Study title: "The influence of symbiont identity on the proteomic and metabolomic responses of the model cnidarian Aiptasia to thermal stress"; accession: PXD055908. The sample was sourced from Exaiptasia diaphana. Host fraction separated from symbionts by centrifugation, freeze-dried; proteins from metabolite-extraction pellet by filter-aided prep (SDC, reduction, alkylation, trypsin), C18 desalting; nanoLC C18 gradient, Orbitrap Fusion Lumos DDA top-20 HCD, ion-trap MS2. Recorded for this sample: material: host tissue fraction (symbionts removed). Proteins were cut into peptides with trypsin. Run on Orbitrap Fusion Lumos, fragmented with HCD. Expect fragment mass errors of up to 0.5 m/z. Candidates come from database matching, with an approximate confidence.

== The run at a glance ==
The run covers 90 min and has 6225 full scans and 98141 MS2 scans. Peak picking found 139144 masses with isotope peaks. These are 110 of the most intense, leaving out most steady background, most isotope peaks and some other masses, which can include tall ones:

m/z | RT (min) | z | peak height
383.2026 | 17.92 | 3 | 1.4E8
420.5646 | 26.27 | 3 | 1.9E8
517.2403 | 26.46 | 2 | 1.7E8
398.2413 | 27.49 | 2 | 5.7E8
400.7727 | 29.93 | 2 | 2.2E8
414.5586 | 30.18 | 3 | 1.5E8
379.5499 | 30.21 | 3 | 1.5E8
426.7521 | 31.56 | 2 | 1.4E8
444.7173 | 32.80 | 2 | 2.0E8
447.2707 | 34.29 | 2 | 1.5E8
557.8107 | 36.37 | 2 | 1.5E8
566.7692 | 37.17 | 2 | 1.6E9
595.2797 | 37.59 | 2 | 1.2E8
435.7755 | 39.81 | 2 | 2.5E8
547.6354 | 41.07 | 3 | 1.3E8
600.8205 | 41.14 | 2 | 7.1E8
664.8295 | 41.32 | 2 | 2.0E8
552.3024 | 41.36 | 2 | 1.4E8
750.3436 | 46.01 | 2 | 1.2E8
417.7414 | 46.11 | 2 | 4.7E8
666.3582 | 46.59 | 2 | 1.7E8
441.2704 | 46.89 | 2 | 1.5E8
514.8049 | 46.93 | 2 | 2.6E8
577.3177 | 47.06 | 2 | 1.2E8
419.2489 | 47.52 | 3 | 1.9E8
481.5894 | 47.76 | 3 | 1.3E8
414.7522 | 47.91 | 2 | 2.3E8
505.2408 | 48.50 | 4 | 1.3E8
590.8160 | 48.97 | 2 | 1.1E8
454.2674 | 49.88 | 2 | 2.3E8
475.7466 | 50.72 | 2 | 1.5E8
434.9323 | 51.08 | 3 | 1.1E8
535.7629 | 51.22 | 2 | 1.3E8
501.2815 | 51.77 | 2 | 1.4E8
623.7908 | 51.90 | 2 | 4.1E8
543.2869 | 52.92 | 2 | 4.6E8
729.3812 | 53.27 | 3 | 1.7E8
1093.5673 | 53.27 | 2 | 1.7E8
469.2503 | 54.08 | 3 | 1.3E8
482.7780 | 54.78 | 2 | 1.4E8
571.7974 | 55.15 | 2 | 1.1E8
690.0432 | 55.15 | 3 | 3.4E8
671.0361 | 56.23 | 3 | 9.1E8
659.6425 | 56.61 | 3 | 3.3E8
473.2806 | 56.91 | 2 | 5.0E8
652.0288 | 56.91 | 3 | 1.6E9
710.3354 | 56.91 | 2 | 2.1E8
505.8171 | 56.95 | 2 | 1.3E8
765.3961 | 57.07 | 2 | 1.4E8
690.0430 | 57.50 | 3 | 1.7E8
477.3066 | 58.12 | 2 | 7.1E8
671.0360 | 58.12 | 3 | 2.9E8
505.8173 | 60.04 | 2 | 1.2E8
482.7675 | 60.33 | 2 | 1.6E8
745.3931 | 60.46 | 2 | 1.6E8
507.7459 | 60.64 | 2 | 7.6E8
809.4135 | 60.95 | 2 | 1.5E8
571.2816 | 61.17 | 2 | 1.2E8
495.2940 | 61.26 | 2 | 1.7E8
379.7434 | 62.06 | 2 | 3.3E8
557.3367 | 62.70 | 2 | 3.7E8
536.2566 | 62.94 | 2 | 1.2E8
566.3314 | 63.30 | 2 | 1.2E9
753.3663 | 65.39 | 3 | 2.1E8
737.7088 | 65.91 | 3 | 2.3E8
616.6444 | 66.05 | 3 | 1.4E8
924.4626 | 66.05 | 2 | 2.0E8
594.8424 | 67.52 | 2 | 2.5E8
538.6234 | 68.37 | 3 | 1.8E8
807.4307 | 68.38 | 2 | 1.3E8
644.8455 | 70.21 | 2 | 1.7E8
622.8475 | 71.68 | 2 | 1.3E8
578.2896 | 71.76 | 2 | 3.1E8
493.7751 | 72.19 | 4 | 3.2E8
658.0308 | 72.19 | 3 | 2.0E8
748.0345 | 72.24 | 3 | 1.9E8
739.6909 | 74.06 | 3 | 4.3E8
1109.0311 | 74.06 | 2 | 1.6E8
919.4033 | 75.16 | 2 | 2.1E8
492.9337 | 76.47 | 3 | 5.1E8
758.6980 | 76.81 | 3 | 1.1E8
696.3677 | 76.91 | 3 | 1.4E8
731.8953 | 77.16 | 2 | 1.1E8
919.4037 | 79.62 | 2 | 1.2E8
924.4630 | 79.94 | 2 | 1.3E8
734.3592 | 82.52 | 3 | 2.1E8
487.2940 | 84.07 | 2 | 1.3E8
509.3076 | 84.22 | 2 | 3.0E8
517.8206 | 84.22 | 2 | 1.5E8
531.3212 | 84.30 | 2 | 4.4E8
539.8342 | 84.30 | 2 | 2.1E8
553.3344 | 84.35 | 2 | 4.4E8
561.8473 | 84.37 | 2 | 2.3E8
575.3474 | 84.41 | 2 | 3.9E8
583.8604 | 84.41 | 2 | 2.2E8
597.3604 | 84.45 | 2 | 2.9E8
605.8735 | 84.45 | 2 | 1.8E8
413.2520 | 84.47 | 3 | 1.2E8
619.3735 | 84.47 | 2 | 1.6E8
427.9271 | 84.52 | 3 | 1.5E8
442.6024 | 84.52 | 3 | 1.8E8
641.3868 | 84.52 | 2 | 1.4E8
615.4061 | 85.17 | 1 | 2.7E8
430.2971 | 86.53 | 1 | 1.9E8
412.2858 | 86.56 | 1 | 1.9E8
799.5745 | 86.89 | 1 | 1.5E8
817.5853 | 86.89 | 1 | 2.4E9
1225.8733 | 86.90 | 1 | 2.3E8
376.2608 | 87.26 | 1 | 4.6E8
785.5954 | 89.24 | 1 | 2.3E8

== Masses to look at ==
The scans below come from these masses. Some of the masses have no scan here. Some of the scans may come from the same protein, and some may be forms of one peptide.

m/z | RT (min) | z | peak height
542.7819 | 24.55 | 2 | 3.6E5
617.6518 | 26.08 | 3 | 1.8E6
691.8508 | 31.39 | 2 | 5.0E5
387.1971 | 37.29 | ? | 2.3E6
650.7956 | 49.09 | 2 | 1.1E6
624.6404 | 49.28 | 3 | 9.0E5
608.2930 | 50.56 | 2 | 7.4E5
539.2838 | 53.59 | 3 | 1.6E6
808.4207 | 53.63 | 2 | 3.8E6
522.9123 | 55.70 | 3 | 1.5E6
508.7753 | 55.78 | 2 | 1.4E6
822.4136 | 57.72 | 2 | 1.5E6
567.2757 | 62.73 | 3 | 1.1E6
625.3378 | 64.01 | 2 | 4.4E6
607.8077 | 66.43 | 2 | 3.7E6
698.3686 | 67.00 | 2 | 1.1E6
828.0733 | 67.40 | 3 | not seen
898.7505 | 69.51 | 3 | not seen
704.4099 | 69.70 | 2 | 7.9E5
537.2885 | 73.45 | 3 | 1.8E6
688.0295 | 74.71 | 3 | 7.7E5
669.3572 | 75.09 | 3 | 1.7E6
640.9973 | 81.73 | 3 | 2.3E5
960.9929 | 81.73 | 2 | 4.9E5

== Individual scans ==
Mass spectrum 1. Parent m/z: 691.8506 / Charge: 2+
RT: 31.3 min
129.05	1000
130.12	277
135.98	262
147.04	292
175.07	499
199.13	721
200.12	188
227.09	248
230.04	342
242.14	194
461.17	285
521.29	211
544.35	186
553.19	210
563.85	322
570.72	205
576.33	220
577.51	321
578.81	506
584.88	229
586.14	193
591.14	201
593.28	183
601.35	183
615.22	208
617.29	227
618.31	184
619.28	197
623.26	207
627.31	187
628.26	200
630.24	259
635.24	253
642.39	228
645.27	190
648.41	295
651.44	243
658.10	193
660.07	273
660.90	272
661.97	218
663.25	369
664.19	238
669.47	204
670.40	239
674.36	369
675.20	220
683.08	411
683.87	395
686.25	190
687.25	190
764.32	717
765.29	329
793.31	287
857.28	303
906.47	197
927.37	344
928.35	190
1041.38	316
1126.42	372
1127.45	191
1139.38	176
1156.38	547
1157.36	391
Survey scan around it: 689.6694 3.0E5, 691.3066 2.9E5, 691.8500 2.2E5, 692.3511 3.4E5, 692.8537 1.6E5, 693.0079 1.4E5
Assigned peaks: 175.07 (y1), 461.17 (y4), 576.33 (y5), 663.25 (y6), 764.32 (y7), 927.37 (y8), 1041.38 (y9), 521.29 (y9(2+)), 1156.38 (y10), 578.81 (y10(2+)), 635.24 (y11(2+)), 227.09 (b2), 619.28 (b5), 645.27 (y6-H2O), 1139.38 (y10-NH3), 199.13 (a2), 591.14 (a5), 683.08 (precursor-H2O(2+)), 135.98 (Imm-Y), 765.29 (y7+i), 928.35 (y8+i), 1157.36 (y10+i)
Suggested sequence: LLDNYTSDTGKR
Reliability: almost certain, 99%
Could also be: none

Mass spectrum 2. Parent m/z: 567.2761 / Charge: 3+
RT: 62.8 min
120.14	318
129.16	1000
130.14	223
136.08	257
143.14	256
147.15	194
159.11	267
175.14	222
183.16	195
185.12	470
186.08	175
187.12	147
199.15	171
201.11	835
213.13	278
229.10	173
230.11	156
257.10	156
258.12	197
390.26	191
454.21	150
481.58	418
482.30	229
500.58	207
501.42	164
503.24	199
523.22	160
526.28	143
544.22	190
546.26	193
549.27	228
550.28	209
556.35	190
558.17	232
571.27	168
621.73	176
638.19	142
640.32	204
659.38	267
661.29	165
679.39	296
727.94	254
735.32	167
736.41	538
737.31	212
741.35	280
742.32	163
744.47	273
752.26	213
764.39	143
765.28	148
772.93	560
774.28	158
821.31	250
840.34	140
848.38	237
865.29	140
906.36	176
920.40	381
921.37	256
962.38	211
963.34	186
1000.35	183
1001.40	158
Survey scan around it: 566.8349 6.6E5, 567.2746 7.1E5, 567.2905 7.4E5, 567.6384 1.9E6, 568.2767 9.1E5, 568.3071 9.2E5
Assigned peaks: 175.14 (y1), 390.26 (y3), 503.24 (y4), 640.32 (y5), 741.35 (y6), 840.34 (y7), 1000.35 (y8), 621.73 (y10(2+)), 679.39 (y11(2+)), 736.41 (y12(2+)), 229.10 (b2), 571.27 (b5), 201.11 (a2), 742.32 (y6+i)
Suggested sequence: DLNDLEC[Carbamidomethyl]VTHLSQR
Reliability: almost certain, 99%
Could also be: none

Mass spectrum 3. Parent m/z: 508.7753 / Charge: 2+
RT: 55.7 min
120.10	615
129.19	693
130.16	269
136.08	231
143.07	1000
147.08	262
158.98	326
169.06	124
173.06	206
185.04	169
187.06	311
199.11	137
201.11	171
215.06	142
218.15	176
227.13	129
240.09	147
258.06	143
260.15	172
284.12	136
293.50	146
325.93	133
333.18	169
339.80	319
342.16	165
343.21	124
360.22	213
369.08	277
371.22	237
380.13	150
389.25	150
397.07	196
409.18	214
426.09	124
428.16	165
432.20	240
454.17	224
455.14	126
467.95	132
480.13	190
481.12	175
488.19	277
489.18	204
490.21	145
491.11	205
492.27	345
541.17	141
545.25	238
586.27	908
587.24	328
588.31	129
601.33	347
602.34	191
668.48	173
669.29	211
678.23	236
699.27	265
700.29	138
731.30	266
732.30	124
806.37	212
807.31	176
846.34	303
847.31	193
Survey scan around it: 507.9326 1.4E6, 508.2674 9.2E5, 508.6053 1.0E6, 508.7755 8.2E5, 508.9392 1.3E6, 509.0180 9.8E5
Assigned peaks: 147.08 (y1), 218.15 (y2), 333.18 (y3), 432.20 (y4), 545.25 (y5), 731.30 (y6), 187.06 (b2), 201.11 (y2-NH3), 169.06 (b2-H2O), 454.17 (b4-H2O), 258.06 (a3), 732.30 (y6+i)
Suggested sequence: EGVWIVDAK
Reliability: highly likely, 90%
Could also be: none

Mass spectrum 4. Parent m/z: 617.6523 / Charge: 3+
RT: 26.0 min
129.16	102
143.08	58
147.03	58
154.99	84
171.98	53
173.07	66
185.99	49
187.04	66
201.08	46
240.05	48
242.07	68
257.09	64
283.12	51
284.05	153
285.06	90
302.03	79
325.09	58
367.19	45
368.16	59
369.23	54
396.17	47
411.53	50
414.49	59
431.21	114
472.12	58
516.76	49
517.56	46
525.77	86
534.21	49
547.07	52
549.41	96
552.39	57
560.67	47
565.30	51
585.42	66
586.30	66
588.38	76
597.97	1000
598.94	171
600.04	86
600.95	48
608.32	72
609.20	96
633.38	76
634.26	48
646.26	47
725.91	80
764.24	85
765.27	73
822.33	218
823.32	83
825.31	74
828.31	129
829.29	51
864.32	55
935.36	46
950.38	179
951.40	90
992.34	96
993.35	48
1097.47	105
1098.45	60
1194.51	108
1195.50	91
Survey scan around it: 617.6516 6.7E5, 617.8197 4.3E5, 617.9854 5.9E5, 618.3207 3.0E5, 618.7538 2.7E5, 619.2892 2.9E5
Assigned peaks: 147.03 (y1), 431.21 (y3), 828.31 (y7), 1097.47 (y10), 549.41 (y10(2+)), 1194.51 (y11), 597.97 (y11(2+)), 633.38 (y12(2+)), 725.91 (y14(2+)), 173.07 (b2), 302.03 (b3), 560.67 (b12(2+)), 154.99 (b2-H2O), 284.05 (b3-H2O), 935.36 (b10-NH3), 829.29 (y7+i), 1098.45 (y10+i), 1195.50 (y11+i)
Suggested sequence: ATEVNAAPPTAPANDKRQ
Reliability: almost certain, 99%
Could also be: none

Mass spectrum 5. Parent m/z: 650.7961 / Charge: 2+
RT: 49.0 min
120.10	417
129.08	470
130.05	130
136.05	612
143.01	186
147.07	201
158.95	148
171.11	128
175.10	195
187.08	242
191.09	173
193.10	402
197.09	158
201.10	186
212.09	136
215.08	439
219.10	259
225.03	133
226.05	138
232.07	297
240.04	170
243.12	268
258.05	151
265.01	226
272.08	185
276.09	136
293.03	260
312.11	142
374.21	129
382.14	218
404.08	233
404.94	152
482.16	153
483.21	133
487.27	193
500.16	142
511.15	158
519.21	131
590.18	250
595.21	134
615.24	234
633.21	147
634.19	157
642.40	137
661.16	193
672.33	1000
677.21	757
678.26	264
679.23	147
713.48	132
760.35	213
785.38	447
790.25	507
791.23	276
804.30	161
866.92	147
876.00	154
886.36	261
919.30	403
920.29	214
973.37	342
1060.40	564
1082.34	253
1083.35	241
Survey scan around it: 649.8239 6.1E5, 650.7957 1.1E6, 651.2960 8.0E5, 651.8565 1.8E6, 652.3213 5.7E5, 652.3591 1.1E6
Assigned peaks: 175.10 (y1), 232.07 (y2), 404.08 (y4), 519.21 (y5), 590.18 (y6), 677.21 (y7), 790.25 (y8), 919.30 (y9), 1082.34 (y10), 219.10 (b2), 382.14 (b3), 511.15 (b4), 201.10 (b2-H2O), 191.09 (a2), 136.05 (Imm-Y), 678.26 (y7+i), 791.23 (y8+i), 920.29 (y9+i)
Suggested sequence: FAYEISADGDGR
Reliability: almost certain, 99%
Could also be: none

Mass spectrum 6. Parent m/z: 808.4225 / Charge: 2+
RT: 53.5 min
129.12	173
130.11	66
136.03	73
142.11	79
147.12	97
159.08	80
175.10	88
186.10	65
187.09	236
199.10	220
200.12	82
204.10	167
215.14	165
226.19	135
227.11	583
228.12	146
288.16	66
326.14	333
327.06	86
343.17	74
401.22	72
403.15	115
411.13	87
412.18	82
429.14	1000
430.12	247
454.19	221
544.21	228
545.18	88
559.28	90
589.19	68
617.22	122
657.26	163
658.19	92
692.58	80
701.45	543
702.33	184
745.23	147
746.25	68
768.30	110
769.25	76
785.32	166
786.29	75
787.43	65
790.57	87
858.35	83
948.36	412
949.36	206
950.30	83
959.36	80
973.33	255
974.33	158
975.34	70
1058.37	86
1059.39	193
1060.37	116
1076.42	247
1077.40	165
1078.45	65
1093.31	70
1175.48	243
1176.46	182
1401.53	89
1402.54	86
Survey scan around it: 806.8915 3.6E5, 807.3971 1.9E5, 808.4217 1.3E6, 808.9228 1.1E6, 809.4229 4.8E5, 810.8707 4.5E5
Assigned peaks: 147.12 (y1), 204.10 (y2), 429.14 (y4), 544.21 (y5), 657.26 (y6), 785.32 (y7), 948.36 (y8), 1076.42 (y9), 1175.48 (y10), 1401.53 (y12), 701.45 (y12(2+)), 215.14 (b2), 959.36 (b8), 186.10 (y2-H2O), 411.13 (y4-H2O), 768.30 (y7-NH3), 1059.39 (y9-NH3), 187.09 (a2), 136.03 (Imm-Y), 430.12 (y4+i), 545.18 (y5+i), 658.19 (y6+i), 786.29 (y7+i), 949.36 (y8+i), 1060.37 (y9-NH3+i), 1077.40 (y9+i), 1176.46 (y10+i), 1402.54 (y12+i)
Suggested sequence: LTPEVQYQIDPQGK
Reliability: almost certain, 99%
Could also be: none

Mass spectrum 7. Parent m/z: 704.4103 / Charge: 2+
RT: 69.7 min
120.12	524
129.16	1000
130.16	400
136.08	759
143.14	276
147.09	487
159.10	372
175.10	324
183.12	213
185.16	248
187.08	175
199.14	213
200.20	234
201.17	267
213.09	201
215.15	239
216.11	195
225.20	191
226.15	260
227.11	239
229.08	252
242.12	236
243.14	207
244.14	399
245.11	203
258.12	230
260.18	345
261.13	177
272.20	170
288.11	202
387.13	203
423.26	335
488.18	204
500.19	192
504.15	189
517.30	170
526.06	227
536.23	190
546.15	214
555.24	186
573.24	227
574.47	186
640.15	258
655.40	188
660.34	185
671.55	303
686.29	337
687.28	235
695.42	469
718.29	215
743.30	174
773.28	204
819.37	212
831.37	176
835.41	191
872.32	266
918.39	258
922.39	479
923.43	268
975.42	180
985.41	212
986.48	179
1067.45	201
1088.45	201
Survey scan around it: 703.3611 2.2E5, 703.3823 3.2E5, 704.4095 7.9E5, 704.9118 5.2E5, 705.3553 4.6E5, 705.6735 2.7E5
Assigned peaks: 147.09 (y1), 260.18 (y2), 423.26 (y3), 536.23 (y4), 835.41 (y7), 922.39 (y8), 526.06 (y9(2+)), 640.15 (y11(2+)), 573.24 (b5), 660.34 (b6), 773.28 (b7), 872.32 (b8), 985.41 (b9), 129.16 (y1-H2O), 242.12 (y2-H2O), 225.20 (b2-H2O), 555.24 (b5-H2O), 215.15 (a2), 695.42 (precursor-H2O(2+)), 136.08 (Imm-Y), 923.43 (y8+i)
Suggested sequence: [Acetyl]-SLDKSSIVIYIK
Reliability: almost certain, 99%
Could also be: none

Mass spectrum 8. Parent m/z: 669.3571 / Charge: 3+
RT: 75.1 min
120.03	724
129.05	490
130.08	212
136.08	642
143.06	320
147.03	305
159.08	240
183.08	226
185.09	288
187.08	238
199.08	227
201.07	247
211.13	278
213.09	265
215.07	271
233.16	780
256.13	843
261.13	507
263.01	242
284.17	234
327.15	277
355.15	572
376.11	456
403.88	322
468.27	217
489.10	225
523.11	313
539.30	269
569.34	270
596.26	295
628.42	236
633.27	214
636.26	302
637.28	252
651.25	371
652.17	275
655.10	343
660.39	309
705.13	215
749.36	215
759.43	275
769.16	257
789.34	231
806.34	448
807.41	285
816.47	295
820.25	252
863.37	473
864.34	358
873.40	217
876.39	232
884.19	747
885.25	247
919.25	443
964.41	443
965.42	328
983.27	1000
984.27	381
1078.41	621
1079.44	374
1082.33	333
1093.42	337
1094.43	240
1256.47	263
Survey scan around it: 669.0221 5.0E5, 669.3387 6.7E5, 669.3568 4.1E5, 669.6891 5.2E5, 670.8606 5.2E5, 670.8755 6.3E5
Assigned peaks: 147.03 (y1), 284.17 (y2), 355.15 (y3), 468.27 (y4), 596.26 (y5), 806.34 (y7), 863.37 (y8), 964.41 (y9), 1093.42 (y10), 1256.47 (y11), 816.47 (y14(2+)), 873.40 (y15(2+)), 261.13 (b2), 489.10 (b4), 636.26 (b5), 749.36 (b6), 705.13 (b12(2+)), 769.16 (b13(2+)), 129.05 (y1-H2O), 789.34 (y7-NH3), 233.16 (a2), 120.03 (Imm-F), 136.08 (Imm-Y), 807.41 (y7+i), 965.42 (y9+i), 1094.43 (y10+i)
Suggested sequence: IFIDM[Oxidation]IYETGPIQIAHK as its M+1 isotope
Reliability: almost certain, 99%
Could also be: none

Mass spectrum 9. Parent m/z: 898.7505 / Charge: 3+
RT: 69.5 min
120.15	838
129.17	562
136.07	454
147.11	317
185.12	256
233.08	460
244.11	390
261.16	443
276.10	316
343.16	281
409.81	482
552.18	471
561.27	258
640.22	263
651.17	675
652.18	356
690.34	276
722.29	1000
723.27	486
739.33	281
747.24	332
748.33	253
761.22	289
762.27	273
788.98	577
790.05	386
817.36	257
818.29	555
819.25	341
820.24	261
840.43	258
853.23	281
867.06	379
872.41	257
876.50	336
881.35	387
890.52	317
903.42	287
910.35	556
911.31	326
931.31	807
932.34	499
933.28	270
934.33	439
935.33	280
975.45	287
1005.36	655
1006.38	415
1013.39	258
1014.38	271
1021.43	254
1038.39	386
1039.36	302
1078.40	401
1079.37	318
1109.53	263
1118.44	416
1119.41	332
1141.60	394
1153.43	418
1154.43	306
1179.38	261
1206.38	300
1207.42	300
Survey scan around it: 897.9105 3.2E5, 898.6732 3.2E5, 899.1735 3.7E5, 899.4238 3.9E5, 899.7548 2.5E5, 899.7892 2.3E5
Assigned peaks: 561.27 (y5), 690.34 (y6), 853.23 (y7), 910.35 (y8), 1038.39 (y9), 1153.43 (y10), 788.98 (y13(2+)), 881.35 (y15(2+)), 185.12 (b2), 552.18 (b5), 651.17 (b6), 722.29 (b7), 934.33 (b9), 1005.36 (b10), 1118.44 (b11), 1021.43 (y9-NH3), 1013.39 (y18-H2O(2+)), 136.07 (Imm-Y), 652.18 (b6+i), 723.27 (b7+i), 911.31 (y8+i), 935.33 (b9+i), 1006.38 (b10+i), 1039.36 (y9+i), 1119.41 (b11+i), 1154.43 (y10+i)
Suggested sequence: [Acetyl]-AATHEVAPDALPYYDQGYEETGVR
Reliability: almost certain, 99%
Could also be: none

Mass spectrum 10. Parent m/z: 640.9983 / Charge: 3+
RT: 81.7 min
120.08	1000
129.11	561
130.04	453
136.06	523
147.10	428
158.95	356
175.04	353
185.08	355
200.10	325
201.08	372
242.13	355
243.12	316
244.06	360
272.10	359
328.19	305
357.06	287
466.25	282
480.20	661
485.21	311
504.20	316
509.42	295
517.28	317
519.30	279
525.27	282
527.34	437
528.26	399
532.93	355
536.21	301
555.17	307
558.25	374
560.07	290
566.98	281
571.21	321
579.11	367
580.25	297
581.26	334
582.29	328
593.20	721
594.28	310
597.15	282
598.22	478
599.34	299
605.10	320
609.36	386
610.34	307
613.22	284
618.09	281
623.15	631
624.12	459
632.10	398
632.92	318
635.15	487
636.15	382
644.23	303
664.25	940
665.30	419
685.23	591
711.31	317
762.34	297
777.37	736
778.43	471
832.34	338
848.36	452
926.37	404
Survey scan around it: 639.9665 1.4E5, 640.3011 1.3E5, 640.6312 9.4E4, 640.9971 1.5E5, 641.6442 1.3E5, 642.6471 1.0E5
Assigned peaks: 147.10 (y1), 480.20 (y4), 593.20 (y5), 664.25 (y6), 777.37 (y7), 848.36 (y8), 242.13 (b2), 598.22 (b6), 711.31 (b7), 466.25 (b4-H2O), 597.15 (y11-NH3(2+) or y11-H2O(2+)), 635.15 (precursor-H2O(3+)), 120.08 (Imm-F), 594.28 (y5+i), 665.30 (y6+i), 778.43 (y7+i)
Suggested sequence: QLIEGGISDC[Carbamidomethyl]ALALGFEK
Reliability: almost certain, 99%
Could also be: none

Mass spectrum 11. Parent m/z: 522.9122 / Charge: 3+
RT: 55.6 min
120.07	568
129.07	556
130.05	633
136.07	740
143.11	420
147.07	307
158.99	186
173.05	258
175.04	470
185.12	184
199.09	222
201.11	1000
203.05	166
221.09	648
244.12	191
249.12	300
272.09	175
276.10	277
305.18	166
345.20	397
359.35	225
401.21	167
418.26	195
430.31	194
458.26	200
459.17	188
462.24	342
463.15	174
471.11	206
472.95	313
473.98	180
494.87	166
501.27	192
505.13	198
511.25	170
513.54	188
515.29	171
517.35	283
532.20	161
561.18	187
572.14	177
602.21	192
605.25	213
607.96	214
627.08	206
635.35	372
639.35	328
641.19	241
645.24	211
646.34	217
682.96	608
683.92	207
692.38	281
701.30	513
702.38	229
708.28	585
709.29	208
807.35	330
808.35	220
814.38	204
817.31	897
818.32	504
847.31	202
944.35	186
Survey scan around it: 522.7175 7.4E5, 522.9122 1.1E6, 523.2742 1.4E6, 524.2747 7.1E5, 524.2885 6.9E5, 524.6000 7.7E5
Assigned peaks: 175.04 (y1), 276.10 (y2), 462.24 (y4), 561.18 (y5), 708.28 (y6), 807.35 (y7), 944.35 (y8), 472.95 (y8(2+)), 639.35 (y11(2+)), 682.96 (y12(2+)), 430.31 (b8(2+)), 646.34 (b12(2+)), 605.25 (b6-H2O), 494.87 (b9-H2O(2+)), 203.05 (b2 or y3(2+)), 120.07 (Imm-F), 709.29 (y6+i), 808.35 (y7+i)
Suggested sequence: DSSGFEHVFVGETR
Reliability: almost certain, 99%
Could also be: none

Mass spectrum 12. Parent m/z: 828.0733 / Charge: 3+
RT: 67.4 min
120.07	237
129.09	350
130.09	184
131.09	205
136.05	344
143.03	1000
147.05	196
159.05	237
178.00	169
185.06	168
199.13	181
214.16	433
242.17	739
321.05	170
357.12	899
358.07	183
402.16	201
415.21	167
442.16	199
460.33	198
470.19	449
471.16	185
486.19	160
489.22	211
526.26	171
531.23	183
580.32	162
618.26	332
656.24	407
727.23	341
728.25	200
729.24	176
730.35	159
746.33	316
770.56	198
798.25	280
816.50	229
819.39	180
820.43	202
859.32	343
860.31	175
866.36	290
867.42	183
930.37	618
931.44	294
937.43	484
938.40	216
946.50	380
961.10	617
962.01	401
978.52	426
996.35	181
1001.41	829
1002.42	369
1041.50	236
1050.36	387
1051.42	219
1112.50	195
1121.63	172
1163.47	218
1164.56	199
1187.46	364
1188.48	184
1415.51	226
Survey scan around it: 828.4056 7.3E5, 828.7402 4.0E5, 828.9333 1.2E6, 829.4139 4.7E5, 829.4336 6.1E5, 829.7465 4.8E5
Assigned peaks: 147.05 (y1), 866.36 (y7), 937.43 (y8), 1050.36 (y9), 1163.47 (y10), 618.26 (y11(2+)), 961.10 (y19(2+)), 1041.50 (y20(2+)), 242.17 (b2), 402.16 (b3), 129.09 (y1-H2O), 580.32 (b11-H2O(2+)), 214.16 (a2), 120.07 (Imm-F), 867.42 (y7+i), 938.40 (y8+i), 1051.42 (y9+i), 1164.56 (y10+i)
Suggested sequence: LQC[Carbamidomethyl]C[Carbamidomethyl]PTSDGSAAAILASEEFVKK
Reliability: highly likely, 90%
Could also be: none

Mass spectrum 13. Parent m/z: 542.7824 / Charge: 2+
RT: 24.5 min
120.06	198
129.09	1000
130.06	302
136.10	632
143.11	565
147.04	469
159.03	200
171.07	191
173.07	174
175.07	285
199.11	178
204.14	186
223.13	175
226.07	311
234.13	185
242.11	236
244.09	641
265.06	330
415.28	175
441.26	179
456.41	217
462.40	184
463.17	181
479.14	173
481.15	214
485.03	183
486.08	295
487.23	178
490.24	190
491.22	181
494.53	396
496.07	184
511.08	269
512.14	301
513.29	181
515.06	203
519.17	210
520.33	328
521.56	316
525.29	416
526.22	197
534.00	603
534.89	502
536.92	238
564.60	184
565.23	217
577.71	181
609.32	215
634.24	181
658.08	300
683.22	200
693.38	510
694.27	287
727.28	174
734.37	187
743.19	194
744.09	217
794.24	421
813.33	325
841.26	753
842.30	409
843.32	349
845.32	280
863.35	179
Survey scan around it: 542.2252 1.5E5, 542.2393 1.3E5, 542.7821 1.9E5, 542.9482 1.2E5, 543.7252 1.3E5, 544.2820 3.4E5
Assigned peaks: none
Suggested sequence: unassigned

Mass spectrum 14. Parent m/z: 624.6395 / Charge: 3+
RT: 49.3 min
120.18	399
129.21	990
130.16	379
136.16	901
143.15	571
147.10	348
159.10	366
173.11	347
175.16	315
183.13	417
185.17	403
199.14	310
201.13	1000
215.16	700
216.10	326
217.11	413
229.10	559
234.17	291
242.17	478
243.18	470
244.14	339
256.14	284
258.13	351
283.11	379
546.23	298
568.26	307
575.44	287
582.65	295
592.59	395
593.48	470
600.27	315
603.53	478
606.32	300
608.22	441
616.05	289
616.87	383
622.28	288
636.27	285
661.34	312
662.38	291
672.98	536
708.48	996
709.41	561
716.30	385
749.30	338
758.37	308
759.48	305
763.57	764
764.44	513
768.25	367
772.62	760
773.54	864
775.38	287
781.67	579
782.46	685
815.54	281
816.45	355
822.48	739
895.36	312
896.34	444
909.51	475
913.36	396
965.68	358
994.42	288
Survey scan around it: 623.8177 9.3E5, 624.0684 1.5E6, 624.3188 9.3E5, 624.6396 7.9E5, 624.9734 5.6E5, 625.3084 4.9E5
Assigned peaks: 147.10 (y1), 234.17 (y2), 768.25 (y6), 896.34 (y7), 672.98 (y11(2+)), 708.48 (y12(2+)), 822.48 (y14(2+)), 229.10 (b2), 636.27 (y5-H2O), 201.13 (a2), 582.65 (y10-H2O(2+) or y10-NH3(2+)), 136.16 (Imm-Y)
Suggested sequence: EVVEAYDAVKNEYQSK
Reliability: almost certain, 99%
Could also be: none

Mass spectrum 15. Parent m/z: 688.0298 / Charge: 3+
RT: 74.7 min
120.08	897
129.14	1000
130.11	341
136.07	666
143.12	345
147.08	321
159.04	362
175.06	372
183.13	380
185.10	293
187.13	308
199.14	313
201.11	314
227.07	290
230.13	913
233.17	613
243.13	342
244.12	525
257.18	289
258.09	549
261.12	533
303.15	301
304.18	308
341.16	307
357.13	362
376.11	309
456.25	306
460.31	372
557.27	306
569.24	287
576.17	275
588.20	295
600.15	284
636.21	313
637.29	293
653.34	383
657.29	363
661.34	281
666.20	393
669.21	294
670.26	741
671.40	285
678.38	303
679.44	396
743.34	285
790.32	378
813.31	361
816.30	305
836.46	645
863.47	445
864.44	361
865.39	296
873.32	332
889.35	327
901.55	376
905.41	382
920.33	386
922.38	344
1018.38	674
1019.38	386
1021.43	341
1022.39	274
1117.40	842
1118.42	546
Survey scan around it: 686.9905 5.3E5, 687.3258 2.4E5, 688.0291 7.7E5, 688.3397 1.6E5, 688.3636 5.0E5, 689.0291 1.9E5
Assigned peaks: 147.08 (y1), 341.16 (y2), 653.34 (y5), 863.47 (y7), 920.33 (y8), 1021.43 (y9), 576.17 (y10(2+)), 657.29 (y11(2+)), 901.55 (y15(2+)), 261.12 (b2), 636.21 (b5), 600.15 (b10(2+)), 233.17 (a2), 120.08 (Imm-F), 136.07 (Imm-Y), 1022.39 (y9+i)
Suggested sequence: IFIDM[Oxidation]IYETGPIQIAH[Carbamidomethyl]K
Reliability: highly likely, 90%
Could also be: none

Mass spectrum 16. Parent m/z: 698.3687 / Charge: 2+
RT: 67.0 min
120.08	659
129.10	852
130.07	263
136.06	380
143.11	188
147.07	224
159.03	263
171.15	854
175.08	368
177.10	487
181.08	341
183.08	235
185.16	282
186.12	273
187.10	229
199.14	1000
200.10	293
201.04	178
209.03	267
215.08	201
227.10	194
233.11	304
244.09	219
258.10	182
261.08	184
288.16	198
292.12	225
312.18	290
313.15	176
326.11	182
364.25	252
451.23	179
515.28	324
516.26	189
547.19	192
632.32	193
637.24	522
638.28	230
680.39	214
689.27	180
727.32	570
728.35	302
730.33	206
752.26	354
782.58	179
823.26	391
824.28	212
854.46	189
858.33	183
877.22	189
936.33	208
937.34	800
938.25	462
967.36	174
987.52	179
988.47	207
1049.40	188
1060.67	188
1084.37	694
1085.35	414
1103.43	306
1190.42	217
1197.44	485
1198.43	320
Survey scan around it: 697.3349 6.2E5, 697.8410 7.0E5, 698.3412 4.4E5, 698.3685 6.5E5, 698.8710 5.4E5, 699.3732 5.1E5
Assigned peaks: 175.08 (y1), 288.16 (y2), 451.23 (y3), 637.24 (y5), 752.26 (y6), 823.26 (y7), 937.34 (y8), 1084.37 (y9), 1197.44 (y10), 199.14 (b2), 312.18 (b3), 181.08 (b2-H2O), 171.15 (a2), 689.27 (precursor-H2O(2+)), 120.08 (Imm-F), 136.06 (Imm-Y), 638.28 (y5+i), 824.28 (y7+i), 938.25 (y8+i), 1085.35 (y9+i), 1198.43 (y10+i)
Suggested sequence: VVLFNADGEYLR
Reliability: almost certain, 99%
Could also be: none

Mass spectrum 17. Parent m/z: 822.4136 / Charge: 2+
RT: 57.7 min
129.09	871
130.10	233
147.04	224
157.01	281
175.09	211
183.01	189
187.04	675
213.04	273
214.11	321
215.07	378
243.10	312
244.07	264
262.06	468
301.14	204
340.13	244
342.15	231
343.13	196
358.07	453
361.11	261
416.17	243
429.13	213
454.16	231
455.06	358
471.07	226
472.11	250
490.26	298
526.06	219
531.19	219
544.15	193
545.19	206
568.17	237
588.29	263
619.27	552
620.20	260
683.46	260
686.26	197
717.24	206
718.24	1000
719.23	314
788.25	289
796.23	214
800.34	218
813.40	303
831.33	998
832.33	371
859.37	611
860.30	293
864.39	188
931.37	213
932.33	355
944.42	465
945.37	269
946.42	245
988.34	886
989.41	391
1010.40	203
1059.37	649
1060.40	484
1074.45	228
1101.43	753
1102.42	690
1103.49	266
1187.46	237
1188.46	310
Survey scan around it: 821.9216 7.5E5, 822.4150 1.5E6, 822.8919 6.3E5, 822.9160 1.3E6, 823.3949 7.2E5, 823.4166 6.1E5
Assigned peaks: 147.04 (y1), 262.06 (y2), 361.11 (y3), 490.26 (y4), 619.27 (y5), 718.24 (y6), 831.33 (y7), 416.17 (y7(2+)), 944.42 (y8), 1059.37 (y9), 1187.46 (y10), 157.01 (b2), 214.11 (b3), 472.11 (y4-H2O), 568.17 (b6-NH3), 796.23 (b8-NH3), 429.13 (a5), 129.09 (a2 or y1-H2O), 813.40 (precursor-H2O(2+)), 620.20 (y5+i), 719.23 (y6+i), 832.33 (y7+i), 945.37 (y8+i), 1060.40 (y9+i)
Suggested sequence: GVGENQDIIVEEVDK
Reliability: almost certain, 99%
Could also be: none

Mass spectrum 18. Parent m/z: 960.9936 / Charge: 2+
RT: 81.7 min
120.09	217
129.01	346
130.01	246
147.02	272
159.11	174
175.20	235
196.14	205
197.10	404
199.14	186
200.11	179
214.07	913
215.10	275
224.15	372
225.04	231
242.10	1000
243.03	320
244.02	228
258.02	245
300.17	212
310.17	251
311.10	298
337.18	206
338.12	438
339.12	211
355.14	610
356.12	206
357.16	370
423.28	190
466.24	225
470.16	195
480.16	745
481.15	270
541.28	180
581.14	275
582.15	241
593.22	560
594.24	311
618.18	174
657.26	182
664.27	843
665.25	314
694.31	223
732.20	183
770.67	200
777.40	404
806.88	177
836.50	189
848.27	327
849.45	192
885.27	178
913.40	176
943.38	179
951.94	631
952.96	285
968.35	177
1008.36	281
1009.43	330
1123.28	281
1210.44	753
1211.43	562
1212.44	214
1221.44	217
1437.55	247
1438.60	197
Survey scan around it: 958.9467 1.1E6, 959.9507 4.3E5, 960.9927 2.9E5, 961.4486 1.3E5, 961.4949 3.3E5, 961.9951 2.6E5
The same neutral mass as scan 10, at another charge and at about the same time. The peaks in common include scan 10's b2, y1, y4, y5, y6, y7 and y8.
Assigned peaks: 147.02 (y1), 423.28 (y3), 480.16 (y4), 593.22 (y5), 664.27 (y6), 777.40 (y7), 848.27 (y8), 1008.36 (y9), 1210.44 (y11), 1437.55 (y14), 242.10 (b2), 355.14 (b3), 541.28 (b5), 913.40 (b9), 129.01 (y1-H2O), 258.02 (y2-H2O), 337.18 (b3-H2O), 338.12 (b3-NH3), 466.24 (b4-H2O), 581.14 (b6-NH3), 694.31 (b7-NH3), 214.07 (a2), 951.94 (precursor-H2O(2+)), 120.09 (Imm-F), 356.12 (b3+i), 481.15 (y4+i), 665.25 (y6+i), 849.45 (y8+i), 1211.43 (y11+i), 1438.60 (y14+i)
Suggested sequence: QLIEGGISDC[Carbamidomethyl]ALALGFEK
Reliability: almost certain, 99%
Could also be: none

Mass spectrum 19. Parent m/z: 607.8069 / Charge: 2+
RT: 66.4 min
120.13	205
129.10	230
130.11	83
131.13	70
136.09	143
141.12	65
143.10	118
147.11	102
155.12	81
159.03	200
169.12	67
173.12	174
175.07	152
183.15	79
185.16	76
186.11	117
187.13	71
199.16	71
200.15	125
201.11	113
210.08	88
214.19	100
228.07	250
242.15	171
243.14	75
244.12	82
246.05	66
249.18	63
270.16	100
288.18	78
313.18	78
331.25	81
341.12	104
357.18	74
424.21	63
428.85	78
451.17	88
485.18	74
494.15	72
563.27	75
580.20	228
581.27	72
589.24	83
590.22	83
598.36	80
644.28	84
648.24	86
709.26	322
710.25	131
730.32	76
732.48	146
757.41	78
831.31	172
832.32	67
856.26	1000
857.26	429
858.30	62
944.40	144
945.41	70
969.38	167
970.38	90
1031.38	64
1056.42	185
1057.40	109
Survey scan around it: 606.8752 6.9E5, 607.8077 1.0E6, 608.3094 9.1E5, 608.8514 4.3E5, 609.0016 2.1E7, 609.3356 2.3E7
Assigned peaks: 175.07 (y1), 288.18 (y2), 451.17 (y3), 580.20 (y4), 709.26 (y5), 856.26 (y6), 428.85 (y6(2+)), 969.38 (y7), 485.18 (y7(2+)), 1056.42 (y8), 159.03 (b2), 246.05 (b3), 270.16 (y2-H2O), 228.07 (b3-H2O), 341.12 (b4-H2O), 120.13 (Imm-F), 136.09 (Imm-Y), 581.27 (y4+i), 710.25 (y5+i), 857.26 (y6+i), 970.38 (y7+i), 1057.40 (y8+i)
Suggested sequence: ASSIFEEYIR
Reliability: almost certain, 99%
Could also be: none

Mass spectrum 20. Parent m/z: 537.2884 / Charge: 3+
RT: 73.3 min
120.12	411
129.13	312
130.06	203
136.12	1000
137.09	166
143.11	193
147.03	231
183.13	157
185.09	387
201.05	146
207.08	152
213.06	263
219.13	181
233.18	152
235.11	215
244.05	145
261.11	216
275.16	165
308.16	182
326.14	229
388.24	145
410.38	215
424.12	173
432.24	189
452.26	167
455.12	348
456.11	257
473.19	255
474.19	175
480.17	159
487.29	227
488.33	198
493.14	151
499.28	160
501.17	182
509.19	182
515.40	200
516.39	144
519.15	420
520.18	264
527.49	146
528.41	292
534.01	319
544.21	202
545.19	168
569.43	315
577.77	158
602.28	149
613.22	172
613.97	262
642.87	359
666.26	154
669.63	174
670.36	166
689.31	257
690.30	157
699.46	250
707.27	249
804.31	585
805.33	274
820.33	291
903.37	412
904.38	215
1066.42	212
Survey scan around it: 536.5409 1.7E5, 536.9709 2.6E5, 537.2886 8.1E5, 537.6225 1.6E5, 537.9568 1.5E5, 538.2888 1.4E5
Assigned peaks: 147.03 (y1), 275.16 (y2), 388.24 (y3), 487.29 (y4), 602.28 (y5), 689.31 (y6), 804.31 (y7), 903.37 (y8), 1066.42 (y9), 534.01 (y9(2+)), 569.43 (y10(2+)), 642.87 (y11(2+)), 699.46 (y12(2+)), 213.06 (b2), 326.14 (b3), 473.19 (b4), 544.21 (b5), 707.27 (b6), 129.13 (y1-H2O), 455.12 (b4-H2O), 185.09 (a2), 452.26 (y8(2+) or b8-H2O(2+)), 120.12 (Imm-F), 136.12 (Imm-Y), 805.33 (y7+i), 904.38 (y8+i)
Suggested sequence: DPLFAYVDSDVLKK
Reliability: almost certain, 99%
Could also be: none

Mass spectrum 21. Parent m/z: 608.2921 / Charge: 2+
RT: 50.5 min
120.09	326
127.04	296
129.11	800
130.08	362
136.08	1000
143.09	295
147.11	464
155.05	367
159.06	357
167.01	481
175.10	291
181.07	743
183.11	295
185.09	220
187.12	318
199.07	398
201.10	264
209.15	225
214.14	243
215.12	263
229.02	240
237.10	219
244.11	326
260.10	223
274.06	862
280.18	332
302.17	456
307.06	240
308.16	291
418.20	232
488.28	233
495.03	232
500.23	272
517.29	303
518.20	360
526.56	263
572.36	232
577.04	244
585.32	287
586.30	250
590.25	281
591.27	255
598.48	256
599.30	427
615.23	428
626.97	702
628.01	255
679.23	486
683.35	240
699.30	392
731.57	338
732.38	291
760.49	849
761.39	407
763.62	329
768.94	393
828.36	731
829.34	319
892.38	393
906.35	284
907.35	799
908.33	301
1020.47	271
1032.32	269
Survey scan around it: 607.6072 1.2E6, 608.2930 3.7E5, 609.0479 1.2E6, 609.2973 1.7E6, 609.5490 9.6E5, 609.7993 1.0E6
Assigned peaks: 147.11 (y1), 260.10 (y2), 418.20 (y4), 517.29 (y5), 892.38 (y8), 699.30 (b5), 129.11 (y1-H2O), 500.23 (y5-NH3), 599.30 (precursor-H2O(2+))
Suggested sequence: YC[Carbamidomethyl]DM[Oxidation]IVSALK
Reliability: almost certain, 99%
Could also be: none

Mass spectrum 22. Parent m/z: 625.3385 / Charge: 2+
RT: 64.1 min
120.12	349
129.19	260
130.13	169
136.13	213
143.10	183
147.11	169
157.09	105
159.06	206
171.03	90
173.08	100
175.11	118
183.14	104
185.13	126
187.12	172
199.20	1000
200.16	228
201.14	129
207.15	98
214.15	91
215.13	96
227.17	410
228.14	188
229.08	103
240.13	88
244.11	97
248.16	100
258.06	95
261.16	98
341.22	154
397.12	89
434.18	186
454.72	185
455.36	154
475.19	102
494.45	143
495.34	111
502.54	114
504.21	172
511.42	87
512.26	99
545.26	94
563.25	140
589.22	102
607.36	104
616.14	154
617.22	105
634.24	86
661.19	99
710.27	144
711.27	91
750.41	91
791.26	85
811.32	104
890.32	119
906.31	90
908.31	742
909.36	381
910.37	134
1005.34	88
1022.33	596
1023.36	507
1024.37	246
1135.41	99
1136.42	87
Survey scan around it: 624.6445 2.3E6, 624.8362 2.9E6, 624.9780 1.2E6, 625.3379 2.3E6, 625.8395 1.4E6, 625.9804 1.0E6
Assigned peaks: 147.11 (y1), 248.16 (y2), 434.18 (y3), 563.25 (y4), 710.27 (y5), 811.32 (y6), 908.31 (y7), 454.72 (y7(2+)), 1022.33 (y8), 1135.41 (y9), 227.17 (b2), 341.22 (b3), 545.26 (y4-H2O), 199.20 (a2), 120.12 (Imm-F), 159.06 (Imm-W), 909.36 (y7+i), 1136.42 (y9+i)
Suggested sequence: IINPTFEWTK as its M+1 isotope
Reliability: almost certain, 99%
Could also be: none

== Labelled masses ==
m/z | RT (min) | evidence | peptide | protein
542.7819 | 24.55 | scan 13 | unknown | -
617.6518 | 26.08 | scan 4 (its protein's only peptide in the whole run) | ATEVNAAPPTAPANDKRQ | Uncharacterized protein (A0A913WSY5) (rests on one peptide)
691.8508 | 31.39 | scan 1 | LLDNYTSDTGKR | Uridylate-specific endoribonuclease (A0A913YA47)
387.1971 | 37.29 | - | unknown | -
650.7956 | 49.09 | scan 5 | FAYEISADGDGR | Lipoxygenase domain-containing protein (A0A913X8E2)
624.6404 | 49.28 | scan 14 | EVVEAYDAVKNEYQSK | GB1/RHD3-type G domain-containing protein (A0A913Y2M3)
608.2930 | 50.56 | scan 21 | YC[Carbamidomethyl]DM[Oxidation]IVSALK | H15 domain-containing protein (A0A913XBH7)
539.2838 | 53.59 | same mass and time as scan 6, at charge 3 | LTPEVQYQIDPQGK | Uridylate-specific endoribonuclease (A0A913YA47)
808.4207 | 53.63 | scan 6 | LTPEVQYQIDPQGK | Uridylate-specific endoribonuclease (A0A913YA47)
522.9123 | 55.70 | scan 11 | DSSGFEHVFVGETR | Uridylate-specific endoribonuclease (A0A913YA47)
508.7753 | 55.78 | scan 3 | EGVWIVDAK | Sterol carrier protein 2 (A0A913X1P3)
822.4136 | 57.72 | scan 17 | GVGENQDIIVEEVDK | Uncharacterized protein (A0A913WYP6)
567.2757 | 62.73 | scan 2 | DLNDLEC[Carbamidomethyl]VTHLSQR | GB1/RHD3-type G domain-containing protein (A0A913Y2M3)
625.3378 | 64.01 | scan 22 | IINPTFEWTK as its M+1 isotope | Lipoxygenase domain-containing protein (A0A913X8E2)
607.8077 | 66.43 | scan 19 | ASSIFEEYIR | GB1/RHD3-type G domain-containing protein (A0A913Y2M3)
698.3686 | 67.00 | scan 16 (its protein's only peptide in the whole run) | VVLFNADGEYLR | E3 ubiquitin-protein ligase TRIM71-like (A0A913X396) (rests on one peptide)
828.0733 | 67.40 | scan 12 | LQC[Carbamidomethyl]C[Carbamidomethyl]PTSDGSAAAILASEEFVKK | Sterol carrier protein 2 (A0A913X1P3)
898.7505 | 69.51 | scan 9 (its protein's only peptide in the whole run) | [Acetyl]-AATHEVAPDALPYYDQGYEETGVR | Pre-mRNA-splicing factor SPF27 (A0A913XEW3) (rests on one peptide)
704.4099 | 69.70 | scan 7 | [Acetyl]-SLDKSSIVIYIK | Uncharacterized protein (A0A913WYP6)
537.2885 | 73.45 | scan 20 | DPLFAYVDSDVLKK | Uridylate-specific endoribonuclease (A0A913YA47)
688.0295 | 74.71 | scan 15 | IFIDM[Oxidation]IYETGPIQIAH[Carbamidomethyl]K | Uridylate-specific endoribonuclease (A0A913YA47)
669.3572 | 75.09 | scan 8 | IFIDM[Oxidation]IYETGPIQIAHK as its M+1 isotope | Uridylate-specific endoribonuclease (A0A913YA47)
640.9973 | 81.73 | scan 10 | QLIEGGISDC[Carbamidomethyl]ALALGFEK | Sterol carrier protein 2 (A0A913X1P3)
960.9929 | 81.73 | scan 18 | QLIEGGISDC[Carbamidomethyl]ALALGFEK | Sterol carrier protein 2 (A0A913X1P3)

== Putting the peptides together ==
- Scans 1, 6, 8, 11, 15 and 20: 5 peptides of Uridylate-specific endoribonuclease (A0A913YA47). These scans cover residues 28-41, 53-66, 75-86, 99-115 and 150-163 of its 283 residues.
- Scans 2, 14 and 19: 3 peptides of GB1/RHD3-type G domain-containing protein (A0A913Y2M3). These scans cover residues 71-84, 323-332 and 373-388 of its 1090 residues.
- Scans 3, 10, 12 and 18: 3 peptides of Sterol carrier protein 2 (A0A913X1P3). These scans cover residues 97-114, 213-235 and 458-466 of its 536 residues.
- Scans 5 and 22: 2 peptides of Lipoxygenase domain-containing protein (A0A913X8E2). These scans cover residues 203-212 and 404-415 of its 565 residues.
- Scans 7 and 17: 2 peptides of Uncharacterized protein (A0A913WYP6). These scans cover residues 2-13 and 176-190 of its 260 residues.